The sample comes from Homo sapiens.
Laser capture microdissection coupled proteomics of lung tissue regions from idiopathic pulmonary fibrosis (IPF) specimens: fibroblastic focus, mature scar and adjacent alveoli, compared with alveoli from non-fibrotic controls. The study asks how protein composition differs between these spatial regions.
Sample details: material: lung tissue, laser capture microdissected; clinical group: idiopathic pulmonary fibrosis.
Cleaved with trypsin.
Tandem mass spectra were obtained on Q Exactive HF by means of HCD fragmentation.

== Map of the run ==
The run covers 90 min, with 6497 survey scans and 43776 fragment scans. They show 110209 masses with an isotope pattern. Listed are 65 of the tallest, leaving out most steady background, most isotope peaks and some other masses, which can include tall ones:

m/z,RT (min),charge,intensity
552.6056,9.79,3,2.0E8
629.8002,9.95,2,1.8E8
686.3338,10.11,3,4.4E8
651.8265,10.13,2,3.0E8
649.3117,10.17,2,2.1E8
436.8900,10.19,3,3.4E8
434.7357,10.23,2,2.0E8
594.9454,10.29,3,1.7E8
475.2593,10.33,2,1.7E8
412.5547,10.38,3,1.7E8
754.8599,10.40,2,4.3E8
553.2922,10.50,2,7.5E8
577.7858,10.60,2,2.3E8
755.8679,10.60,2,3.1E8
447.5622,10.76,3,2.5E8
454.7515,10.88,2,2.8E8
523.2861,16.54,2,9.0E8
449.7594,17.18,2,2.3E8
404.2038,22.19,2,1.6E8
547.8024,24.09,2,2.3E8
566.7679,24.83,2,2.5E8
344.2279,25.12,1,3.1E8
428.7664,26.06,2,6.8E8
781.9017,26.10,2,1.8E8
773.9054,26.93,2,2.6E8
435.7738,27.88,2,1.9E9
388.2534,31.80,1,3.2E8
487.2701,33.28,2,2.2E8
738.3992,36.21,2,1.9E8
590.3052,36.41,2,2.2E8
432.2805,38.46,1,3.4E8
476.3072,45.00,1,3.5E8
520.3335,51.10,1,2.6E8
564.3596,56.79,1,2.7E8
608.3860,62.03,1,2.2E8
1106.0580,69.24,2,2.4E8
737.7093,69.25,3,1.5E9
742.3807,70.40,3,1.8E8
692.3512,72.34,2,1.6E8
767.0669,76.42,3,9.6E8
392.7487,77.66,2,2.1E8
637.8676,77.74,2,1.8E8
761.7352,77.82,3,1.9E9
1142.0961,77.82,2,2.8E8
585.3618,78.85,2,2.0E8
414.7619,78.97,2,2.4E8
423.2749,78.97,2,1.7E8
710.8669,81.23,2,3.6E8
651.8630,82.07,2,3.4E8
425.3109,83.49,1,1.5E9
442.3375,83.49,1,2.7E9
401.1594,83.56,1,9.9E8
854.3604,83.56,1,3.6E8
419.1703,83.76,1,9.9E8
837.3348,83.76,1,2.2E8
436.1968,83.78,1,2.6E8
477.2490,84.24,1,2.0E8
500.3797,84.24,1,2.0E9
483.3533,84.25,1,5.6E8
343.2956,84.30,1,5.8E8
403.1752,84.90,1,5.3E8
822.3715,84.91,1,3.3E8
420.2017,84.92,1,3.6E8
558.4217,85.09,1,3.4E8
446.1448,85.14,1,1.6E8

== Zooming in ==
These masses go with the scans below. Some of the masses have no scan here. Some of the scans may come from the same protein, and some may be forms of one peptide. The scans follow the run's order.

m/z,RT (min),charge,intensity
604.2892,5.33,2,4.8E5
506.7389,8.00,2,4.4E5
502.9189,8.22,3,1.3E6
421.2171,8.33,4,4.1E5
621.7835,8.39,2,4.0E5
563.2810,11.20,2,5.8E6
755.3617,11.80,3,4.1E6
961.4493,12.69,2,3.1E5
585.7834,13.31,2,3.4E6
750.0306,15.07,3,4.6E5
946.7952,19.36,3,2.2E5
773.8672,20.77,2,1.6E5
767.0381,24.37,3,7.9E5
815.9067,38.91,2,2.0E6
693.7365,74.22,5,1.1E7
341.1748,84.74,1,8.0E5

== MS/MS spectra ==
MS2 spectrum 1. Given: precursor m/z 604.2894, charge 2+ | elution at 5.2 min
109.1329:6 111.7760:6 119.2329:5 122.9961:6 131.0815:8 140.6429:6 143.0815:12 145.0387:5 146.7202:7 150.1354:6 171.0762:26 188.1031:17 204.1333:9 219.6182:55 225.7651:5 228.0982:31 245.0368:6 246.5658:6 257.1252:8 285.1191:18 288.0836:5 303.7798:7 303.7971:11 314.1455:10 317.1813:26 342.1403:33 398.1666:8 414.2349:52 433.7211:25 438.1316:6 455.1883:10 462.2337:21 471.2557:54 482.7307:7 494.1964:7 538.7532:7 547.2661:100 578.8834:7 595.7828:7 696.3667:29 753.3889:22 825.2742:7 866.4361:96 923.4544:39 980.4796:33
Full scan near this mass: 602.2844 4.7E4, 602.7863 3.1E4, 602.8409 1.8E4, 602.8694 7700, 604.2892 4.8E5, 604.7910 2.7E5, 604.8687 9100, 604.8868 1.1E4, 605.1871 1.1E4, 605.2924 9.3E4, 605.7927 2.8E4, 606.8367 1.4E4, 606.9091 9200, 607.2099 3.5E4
Fragment annotation:
mz,ion
204.1333,y2
317.1813,y3
414.2349,y4
471.2557,y5
696.3667,y7
753.3889,y8
866.4361,y9
433.7211,y9++
923.4544,y10
462.2337,y10++
980.4796,y11
547.2661,y12++
228.0982,b3
285.1191,b4
342.1403,b5
455.1883,b6
538.7532,y12-NH3++
494.1964,b7-H2O
257.1252,a4
314.1455,a5
143.0815,int. GP[+15.9949]-CO
171.0762,int. GP[+15.9949]
398.1666,int. P[+15.9949]GGP[+15.9949]G
Candidates, best first:
* GGP[+15.9949]GGP[+15.9949]GPQGPP[+15.9949]GK (moderate, 75%)
* anything else (very weak, 25%)

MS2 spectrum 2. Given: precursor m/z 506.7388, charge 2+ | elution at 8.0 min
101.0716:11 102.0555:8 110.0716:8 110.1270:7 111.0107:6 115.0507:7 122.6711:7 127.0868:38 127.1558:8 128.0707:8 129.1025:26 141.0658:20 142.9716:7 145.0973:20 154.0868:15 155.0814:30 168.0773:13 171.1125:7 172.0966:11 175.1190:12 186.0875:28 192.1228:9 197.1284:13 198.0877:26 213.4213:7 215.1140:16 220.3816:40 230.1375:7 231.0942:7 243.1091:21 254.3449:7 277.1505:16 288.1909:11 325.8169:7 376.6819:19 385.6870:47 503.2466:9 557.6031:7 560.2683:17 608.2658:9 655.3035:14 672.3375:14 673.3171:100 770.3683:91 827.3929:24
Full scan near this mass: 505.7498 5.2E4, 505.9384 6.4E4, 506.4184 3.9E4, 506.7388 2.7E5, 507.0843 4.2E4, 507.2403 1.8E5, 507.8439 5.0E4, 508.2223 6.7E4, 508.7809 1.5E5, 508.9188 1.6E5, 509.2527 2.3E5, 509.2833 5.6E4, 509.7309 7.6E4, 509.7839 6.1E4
Fragment annotation:
mz,ion
503.2466,y5
560.2683,y6
673.3171,y7
770.3683,y8
385.6870,y8++
827.3929,y9
115.0507,b2
186.0875,b3
243.1091,b4
129.1025,y1-H2O
655.3035,y7-H2O
376.6819,y8-H2O++
168.0773,b3-H2O
215.1140,a4
127.0868,int. GP-CO
155.0814,int. GP
102.0555,immonium E
Candidates, best first:
* GGAGPP[+15.9949]GP[+15.9949]EGGK (moderate, 75%)
* anything else (very weak, 25%)

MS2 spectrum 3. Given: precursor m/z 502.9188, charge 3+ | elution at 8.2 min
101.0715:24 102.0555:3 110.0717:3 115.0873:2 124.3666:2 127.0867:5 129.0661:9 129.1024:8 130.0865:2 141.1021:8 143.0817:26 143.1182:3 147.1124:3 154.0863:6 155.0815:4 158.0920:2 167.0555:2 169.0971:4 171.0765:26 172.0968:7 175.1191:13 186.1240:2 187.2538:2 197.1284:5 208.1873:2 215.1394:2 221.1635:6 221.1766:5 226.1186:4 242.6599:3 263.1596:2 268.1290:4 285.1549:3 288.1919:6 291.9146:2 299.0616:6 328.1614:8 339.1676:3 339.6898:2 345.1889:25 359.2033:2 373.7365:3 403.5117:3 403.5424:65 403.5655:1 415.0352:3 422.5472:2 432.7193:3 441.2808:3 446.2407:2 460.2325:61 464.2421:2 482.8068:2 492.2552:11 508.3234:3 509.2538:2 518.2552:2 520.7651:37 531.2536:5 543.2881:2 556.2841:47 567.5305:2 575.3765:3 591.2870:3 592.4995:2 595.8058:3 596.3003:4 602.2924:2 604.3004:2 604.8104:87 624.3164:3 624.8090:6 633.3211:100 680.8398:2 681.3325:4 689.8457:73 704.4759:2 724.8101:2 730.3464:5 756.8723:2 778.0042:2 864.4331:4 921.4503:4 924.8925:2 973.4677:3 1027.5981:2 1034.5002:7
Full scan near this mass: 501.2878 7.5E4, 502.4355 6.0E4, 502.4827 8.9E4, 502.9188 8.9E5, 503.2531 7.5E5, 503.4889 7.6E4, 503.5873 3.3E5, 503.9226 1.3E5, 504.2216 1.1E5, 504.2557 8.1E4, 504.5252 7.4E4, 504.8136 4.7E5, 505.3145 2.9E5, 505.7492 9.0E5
Fragment annotation:
mz,ion
175.1191,y1
345.1889,y3
531.2536,y5
602.2924,y6
730.3464,y8
492.2552,y10++
520.7651,y11++
556.2841,y12++
604.8104,y13++
633.3211,y14++
422.5472,y14+++
689.8457,y15++
460.2325,y15+++
129.0661,b2
158.0920,y1-NH3
328.1614,y3-NH3
595.8058,y13-H2O++
596.3003,y13-NH3++
624.3164,y14-H2O++
624.8090,y14-NH3++
680.8398,y15-H2O++
681.3325,y15-NH3++
101.0715,a2
115.0873,int. AA-CO
127.0867,int. GP-CO
141.1021,int. PA-CO
143.0817,int. AA
155.0815,int. GP
169.0971,int. PA
171.0765,int. P[+15.9949]G
226.1186,int. GPA
268.1290,int. P[+15.9949]GP
339.1676,int. AP[+15.9949]GP
102.0555,immonium E
Candidates, best first:
* GAP[+15.9949]GPAGPRGAAGEP[+15.9949]GR (moderate, 75%)
* anything else (very weak, 25%)

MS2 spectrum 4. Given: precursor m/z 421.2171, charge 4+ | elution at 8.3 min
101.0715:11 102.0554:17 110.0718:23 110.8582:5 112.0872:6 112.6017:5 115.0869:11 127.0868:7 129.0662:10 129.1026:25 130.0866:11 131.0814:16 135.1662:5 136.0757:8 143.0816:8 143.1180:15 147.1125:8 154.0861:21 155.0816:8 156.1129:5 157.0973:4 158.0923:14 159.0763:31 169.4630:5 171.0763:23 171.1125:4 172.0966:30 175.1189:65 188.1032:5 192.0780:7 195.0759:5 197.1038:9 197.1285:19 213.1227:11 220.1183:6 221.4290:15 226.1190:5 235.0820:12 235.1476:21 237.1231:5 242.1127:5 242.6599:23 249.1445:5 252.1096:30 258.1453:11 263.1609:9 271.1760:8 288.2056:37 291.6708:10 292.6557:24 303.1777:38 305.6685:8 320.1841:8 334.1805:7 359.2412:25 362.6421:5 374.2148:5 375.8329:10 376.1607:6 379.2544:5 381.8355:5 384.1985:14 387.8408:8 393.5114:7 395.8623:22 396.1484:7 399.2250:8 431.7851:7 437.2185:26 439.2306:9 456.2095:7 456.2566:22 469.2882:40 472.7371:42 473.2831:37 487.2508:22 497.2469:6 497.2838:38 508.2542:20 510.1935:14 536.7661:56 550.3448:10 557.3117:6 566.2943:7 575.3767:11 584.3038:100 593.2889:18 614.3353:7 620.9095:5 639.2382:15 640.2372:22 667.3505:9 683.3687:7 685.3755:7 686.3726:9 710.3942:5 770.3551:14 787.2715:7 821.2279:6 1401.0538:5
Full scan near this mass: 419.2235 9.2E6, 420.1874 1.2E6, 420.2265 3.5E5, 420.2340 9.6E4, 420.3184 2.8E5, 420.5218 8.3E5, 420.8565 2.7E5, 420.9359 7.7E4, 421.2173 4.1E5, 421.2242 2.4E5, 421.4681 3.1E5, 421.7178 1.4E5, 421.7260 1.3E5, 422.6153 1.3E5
Fragment annotation:
mz,ion
175.1189,y1
303.1777,y3
437.2185,y9++
472.7371,y10++
508.2542,y11++
536.7661,y12++
593.2889,y13++
395.8623,y13+++
384.1985,b4
497.2838,b5
249.1445,b5++
305.6685,b6++
667.3505,b7
334.1805,b7++
158.0923,y1-NH3
197.1038,b2-NH3
469.2882,a5
242.1127,int. P[+15.9949]GA
112.0872,immonium R-NH3
Candidates, best first:
* GRP[+15.9949]GLP[+15.9949]GAAGARGNDGAR (weak, 40%)
* anything else (weak, 60%)

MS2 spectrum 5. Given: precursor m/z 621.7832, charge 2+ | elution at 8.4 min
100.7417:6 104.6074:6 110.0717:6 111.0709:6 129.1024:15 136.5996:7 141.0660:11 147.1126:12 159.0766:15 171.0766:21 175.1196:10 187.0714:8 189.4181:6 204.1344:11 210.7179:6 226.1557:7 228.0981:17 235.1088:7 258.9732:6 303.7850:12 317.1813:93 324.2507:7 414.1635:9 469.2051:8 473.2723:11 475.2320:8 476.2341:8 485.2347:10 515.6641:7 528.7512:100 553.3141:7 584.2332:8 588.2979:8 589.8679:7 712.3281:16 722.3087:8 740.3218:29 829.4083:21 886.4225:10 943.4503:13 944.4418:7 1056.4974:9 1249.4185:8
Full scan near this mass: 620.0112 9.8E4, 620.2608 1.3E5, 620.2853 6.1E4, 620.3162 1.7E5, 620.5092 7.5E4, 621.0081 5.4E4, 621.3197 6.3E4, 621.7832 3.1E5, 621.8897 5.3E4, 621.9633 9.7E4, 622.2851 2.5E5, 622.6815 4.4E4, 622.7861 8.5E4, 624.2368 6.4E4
Fragment annotation:
mz,ion
147.1126,y1
204.1344,y2
317.1813,y3
473.2723,y5
588.2979,y6
829.4083,y9
886.4225,y10
943.4503,y11
1056.4974,y12
528.7512,y12++
187.0714,b2
414.1635,b5
584.2332,b7
129.1024,y1-H2O
159.0766,a2
171.0766,int. P[+15.9949]G
228.0981,int. P[+15.9949]GG
469.2051,int. P[+15.9949]GGP[+15.9949]GA
Candidates, best first:
* GEP[+15.9949]GGP[+15.9949]GADGVP[+15.9949]GK (moderate, 75%)
* anything else (very weak, 25%)

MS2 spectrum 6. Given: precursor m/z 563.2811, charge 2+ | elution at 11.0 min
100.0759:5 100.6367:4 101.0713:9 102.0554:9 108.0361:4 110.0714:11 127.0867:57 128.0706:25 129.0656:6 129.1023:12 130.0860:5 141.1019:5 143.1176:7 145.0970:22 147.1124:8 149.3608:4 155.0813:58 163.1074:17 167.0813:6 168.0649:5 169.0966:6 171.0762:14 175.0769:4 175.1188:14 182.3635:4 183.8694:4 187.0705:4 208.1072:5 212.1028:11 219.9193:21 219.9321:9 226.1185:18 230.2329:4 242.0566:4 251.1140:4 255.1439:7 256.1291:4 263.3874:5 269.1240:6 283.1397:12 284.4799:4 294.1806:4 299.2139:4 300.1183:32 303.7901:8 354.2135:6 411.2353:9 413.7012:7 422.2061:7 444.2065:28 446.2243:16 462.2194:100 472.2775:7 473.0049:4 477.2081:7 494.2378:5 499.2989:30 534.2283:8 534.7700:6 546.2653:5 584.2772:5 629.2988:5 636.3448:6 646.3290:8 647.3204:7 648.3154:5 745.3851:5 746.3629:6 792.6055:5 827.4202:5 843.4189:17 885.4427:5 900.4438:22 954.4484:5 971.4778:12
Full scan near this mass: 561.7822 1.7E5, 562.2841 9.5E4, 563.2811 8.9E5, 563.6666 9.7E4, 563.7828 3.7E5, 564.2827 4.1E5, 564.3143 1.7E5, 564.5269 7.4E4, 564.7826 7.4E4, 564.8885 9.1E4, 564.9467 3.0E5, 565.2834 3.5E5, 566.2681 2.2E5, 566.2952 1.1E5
Fragment annotation: no assignments
Candidates, best first: none found

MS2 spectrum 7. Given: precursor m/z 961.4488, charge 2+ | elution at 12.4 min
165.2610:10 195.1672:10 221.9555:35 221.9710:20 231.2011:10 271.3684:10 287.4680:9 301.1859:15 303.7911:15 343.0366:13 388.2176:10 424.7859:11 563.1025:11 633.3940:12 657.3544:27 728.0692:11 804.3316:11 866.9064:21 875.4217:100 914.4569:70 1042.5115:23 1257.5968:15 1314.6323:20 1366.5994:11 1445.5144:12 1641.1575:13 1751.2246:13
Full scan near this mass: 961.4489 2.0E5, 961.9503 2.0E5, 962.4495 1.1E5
Fragment annotation:
mz,ion
301.1859,y3
388.2176,y4
657.3544,y7
914.4569,y10
1042.5115,y12
1257.5968,y14
1314.6323,y15
875.4217,y20++
866.9064,y20-NH3++
Candidates, best first:
* DGPP[+15.9949]GPAGNTGAP[+15.9949]GSP[+15.9949]GVSGPK (very weak, 35%)
* anything else (moderate, 65%)

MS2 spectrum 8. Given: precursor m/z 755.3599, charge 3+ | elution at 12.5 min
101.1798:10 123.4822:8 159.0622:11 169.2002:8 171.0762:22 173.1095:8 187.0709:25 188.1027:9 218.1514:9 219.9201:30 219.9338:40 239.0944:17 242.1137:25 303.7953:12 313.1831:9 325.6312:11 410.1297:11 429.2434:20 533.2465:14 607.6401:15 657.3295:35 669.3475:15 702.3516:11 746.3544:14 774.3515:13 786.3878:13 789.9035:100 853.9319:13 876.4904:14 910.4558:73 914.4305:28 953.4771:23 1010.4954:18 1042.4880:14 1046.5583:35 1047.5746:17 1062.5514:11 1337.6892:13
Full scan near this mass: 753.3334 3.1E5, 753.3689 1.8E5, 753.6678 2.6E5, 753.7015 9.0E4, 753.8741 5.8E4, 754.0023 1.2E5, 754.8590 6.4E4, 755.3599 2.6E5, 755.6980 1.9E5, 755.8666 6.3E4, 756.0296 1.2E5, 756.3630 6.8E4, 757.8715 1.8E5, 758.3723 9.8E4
Fragment annotation:
mz,ion
429.2434,y5
313.1831,y7++
876.4904,y10
1046.5583,y12
1337.6892,y15
669.3475,y15++
789.9035,y18++
853.9319,y20++
910.4558,y21++
187.0709,b2
171.0762,int. P[+15.9949]G
242.1137,int. P[+15.9949]GA
533.2465,int. P[+15.9949]GAPGH
Candidates, best first:
* GENGSP[+15.9949]GAP[+15.9949]GAPGHP[+15.9949]GPPGPVGPAGK (weak, 40%)
* anything else (weak, 60%)

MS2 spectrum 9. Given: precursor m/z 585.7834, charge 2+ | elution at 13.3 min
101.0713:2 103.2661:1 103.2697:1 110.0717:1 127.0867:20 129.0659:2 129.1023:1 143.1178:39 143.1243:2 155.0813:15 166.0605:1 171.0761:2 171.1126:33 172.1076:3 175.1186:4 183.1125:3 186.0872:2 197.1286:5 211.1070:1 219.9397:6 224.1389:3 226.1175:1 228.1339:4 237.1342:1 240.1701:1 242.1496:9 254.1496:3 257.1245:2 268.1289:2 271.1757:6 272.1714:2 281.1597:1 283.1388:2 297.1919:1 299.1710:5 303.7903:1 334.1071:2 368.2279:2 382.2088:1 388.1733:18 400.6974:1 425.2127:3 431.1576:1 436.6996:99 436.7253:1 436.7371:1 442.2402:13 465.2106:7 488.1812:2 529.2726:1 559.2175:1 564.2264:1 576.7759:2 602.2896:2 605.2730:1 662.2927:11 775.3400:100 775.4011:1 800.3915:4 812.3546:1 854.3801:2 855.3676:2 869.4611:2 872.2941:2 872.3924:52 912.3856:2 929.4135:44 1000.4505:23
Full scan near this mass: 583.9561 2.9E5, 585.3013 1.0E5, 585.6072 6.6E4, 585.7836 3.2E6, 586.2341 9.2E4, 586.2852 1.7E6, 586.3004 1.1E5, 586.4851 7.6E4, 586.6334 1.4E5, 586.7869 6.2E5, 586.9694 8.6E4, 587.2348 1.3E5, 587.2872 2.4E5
Fragment annotation:
mz,ion
175.1186,y1
605.2730,y5
662.2927,y6
775.3400,y7
388.1733,y7++
872.3924,y8
436.6996,y8++
929.4135,y9
465.2106,y9++
1000.4505,y10
171.1126,b2
242.1496,b3
299.1710,b4
855.3676,y8-NH3
912.3856,y9-NH3
224.1389,b3-H2O
281.1597,b4-H2O
143.1178,a2
271.1757,a4
576.7759,precursor-H2O++
101.0713,int. AG-CO
127.0867,int. GP-CO
129.0659,int. AG
155.0813,int. GP
171.0761,int. P[+15.9949]G
183.1125,int. PP[+15.9949]-CO
211.1070,int. PP[+15.9949]
226.1175,int. AGP
268.1289,int. GPP[+15.9949]
431.1576,int. P[+15.9949]GM[+15.9949]P[+15.9949]
488.1812,int. P[+15.9949]GM[+15.9949]P[+15.9949]G
Candidates, best first:
* GLAGPP[+15.9949]GM[+15.9949]P[+15.9949]GP[+15.9949]R (moderate, 75%)
* anything else (very weak, 25%)

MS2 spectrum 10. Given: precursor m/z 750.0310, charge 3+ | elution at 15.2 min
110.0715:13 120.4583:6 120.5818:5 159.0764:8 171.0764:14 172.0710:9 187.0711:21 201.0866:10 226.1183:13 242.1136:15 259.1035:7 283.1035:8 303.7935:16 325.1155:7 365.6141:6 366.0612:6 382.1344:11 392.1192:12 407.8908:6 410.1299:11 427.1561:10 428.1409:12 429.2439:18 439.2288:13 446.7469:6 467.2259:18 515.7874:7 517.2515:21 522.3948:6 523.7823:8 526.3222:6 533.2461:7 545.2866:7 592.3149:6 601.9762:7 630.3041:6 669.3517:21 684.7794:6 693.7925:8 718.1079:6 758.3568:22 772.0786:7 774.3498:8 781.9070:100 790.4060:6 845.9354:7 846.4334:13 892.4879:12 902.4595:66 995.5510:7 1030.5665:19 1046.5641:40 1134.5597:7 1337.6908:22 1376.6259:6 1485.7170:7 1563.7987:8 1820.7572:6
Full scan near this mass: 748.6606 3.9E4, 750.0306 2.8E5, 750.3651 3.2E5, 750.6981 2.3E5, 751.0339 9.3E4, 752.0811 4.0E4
Fragment annotation:
mz,ion
429.2439,y5
892.4879,y10
446.7469,y10++
1046.5641,y12
523.7823,y12++
592.3149,y13++
1337.6908,y15
669.3517,y15++
781.9070,y18++
845.9354,y20++
902.4595,y21++
187.0711,b2
283.1035,b3-H2O
427.1561,b5-H2O
428.1409,b5-NH3
159.0764,a2
171.0764,int. P[+15.9949]G
172.0710,int. NG
201.0866,int. SP[+15.9949]
226.1183,int. GAP
242.1136,int. P[+15.9949]GA
259.1035,int. NGS
467.2259,int. P[+15.9949]GAPGA
517.2515,int. PGAPGH
110.0715,immonium H
846.4334,y20++ iso1
Candidates, best first:
* GENGSP[+15.9949]GAPGAPGHPGPP[+15.9949]GPVGPAGK (very weak, 35%)
* anything else (moderate, 65%)

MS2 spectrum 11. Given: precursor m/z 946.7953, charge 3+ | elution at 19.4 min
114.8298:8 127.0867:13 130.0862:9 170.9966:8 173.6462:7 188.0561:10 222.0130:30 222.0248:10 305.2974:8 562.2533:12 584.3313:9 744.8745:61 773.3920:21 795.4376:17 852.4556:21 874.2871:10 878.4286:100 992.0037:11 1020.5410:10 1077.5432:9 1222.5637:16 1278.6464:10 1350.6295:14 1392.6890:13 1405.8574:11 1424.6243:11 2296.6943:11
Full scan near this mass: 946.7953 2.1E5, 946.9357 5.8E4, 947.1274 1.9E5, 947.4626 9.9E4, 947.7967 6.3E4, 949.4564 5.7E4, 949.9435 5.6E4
Fragment annotation:
mz,ion
795.4376,y8
852.4556,y9
1020.5410,y11
1278.6464,y15
744.8745,y17++
773.3920,y18++
992.0037,y23++
562.2533,b13++
1222.5637,b14
1350.6295,b16
130.0862,y1-NH3
878.4286,y21-NH3++
Candidates, best first:
* GAP[+15.9949]GEKGEGGPP[+15.9949]GVAGPP[+15.9949]GGSGPAGPP[+15.9949]GPQGVK (very weak, 30%)
* anything else (moderate, 70%)

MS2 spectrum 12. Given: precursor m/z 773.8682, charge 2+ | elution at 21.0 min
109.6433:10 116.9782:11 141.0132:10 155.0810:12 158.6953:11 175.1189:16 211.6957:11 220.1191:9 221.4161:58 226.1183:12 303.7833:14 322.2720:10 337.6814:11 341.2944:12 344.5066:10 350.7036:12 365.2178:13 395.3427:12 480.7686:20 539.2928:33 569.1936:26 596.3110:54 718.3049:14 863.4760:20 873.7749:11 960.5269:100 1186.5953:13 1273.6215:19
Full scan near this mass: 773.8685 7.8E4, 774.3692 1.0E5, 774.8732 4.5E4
Fragment annotation:
mz,ion
175.1189,y1
539.2928,y5
596.3110,y6
1186.5953,y12
1273.6215,y13
Candidates, best first:
* DGTSGHP[+15.9949]GP[+15.9949]IGPP[+15.9949]GPR (very weak, 20%)
* DGTSGH[+15.9949]P[+15.9949]GPIGPP[+15.9949]GPR (very weak, 10%)
* anything else (moderate, 70%)

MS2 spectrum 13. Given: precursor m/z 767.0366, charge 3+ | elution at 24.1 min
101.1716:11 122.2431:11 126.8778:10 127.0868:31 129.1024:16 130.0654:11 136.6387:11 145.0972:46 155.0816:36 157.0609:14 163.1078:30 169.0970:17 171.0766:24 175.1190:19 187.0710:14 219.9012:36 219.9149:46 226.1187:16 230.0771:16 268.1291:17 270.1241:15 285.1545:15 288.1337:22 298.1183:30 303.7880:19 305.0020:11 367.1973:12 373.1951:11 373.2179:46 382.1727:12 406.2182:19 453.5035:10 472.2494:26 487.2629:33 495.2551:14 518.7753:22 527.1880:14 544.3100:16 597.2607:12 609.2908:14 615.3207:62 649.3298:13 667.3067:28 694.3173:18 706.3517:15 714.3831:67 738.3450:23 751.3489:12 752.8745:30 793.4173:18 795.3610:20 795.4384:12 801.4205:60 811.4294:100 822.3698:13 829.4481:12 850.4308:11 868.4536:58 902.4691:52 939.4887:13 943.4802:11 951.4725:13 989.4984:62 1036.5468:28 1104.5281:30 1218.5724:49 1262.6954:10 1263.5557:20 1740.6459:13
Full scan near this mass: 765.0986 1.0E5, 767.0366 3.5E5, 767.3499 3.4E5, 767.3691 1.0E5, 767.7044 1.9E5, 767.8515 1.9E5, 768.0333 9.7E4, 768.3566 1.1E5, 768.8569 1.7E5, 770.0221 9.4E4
Fragment annotation:
mz,ion
544.3100,y5
714.3831,y7
811.4294,y8
406.2182,y8++
868.4536,y9
939.4887,y10
1036.5468,y11
518.7753,y11++
752.8745,y17++
951.4725,y22++
187.0710,b2
667.3067,b8
738.3450,b9
795.3610,b10
1263.5557,b16
129.1024,y1-H2O
226.1187,int. AGP
268.1291,int. GPP[+15.9949]
285.1545,int. QGV
367.1973,int. PP[+15.9949]GV
495.2551,int. PP[+15.9949]GVAG
Candidates, best first:
* GEGGPP[+15.9949]GVAGPP[+15.9949]GGSGPAGPP[+15.9949]GP[+15.9949]QGVK (very weak, 35%)
* anything else (moderate, 65%)

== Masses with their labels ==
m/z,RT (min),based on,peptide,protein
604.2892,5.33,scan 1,GGP[+15.9949]GGP[+15.9949]GPQGPP[+15.9949]GK (uncertain),"COL3A1, if the peptide is right"
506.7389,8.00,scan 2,GGAGPP[+15.9949]GP[+15.9949]EGGK (uncertain),"COL3A1, if the peptide is right"
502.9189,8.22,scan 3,GAP[+15.9949]GPAGPRGAAGEP[+15.9949]GR (uncertain),"COL3A1, if the peptide is right"
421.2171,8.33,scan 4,GRP[+15.9949]GLP[+15.9949]GAAGARGNDGAR (only a guess),"COL3A1, if the peptide is right"
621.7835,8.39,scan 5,GEP[+15.9949]GGP[+15.9949]GADGVP[+15.9949]GK (uncertain),"COL3A1, if the peptide is right"
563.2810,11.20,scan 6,no label,-
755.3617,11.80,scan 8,GENGSP[+15.9949]GAP[+15.9949]GAPGHP[+15.9949]GPPGPVGPAGK (only a guess),"COL3A1, if the peptide is right"
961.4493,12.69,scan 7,DGPP[+15.9949]GPAGNTGAP[+15.9949]GSP[+15.9949]GVSGPK (only a guess),"COL3A1, if the peptide is right"
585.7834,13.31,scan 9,GLAGPP[+15.9949]GM[+15.9949]P[+15.9949]GP[+15.9949]R (uncertain),"COL3A1, if the peptide is right"
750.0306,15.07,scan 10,GENGSP[+15.9949]GAPGAPGHPGPP[+15.9949]GPVGPAGK (only a guess),"COL3A1, if the peptide is right"
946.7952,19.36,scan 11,GAP[+15.9949]GEKGEGGPP[+15.9949]GVAGPP[+15.9949]GGSGPAGPP[+15.9949]GPQGVK (only a guess),"COL3A1, if the peptide is right"
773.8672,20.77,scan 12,DGTSGHP[+15.9949]GP[+15.9949]IGPP[+15.9949]GPR (only a guess),"COL3A1, if the peptide is right"
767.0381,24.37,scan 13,GEGGPP[+15.9949]GVAGPP[+15.9949]GGSGPAGPP[+15.9949]GP[+15.9949]QGVK (only a guess),"COL3A1, if the peptide is right"
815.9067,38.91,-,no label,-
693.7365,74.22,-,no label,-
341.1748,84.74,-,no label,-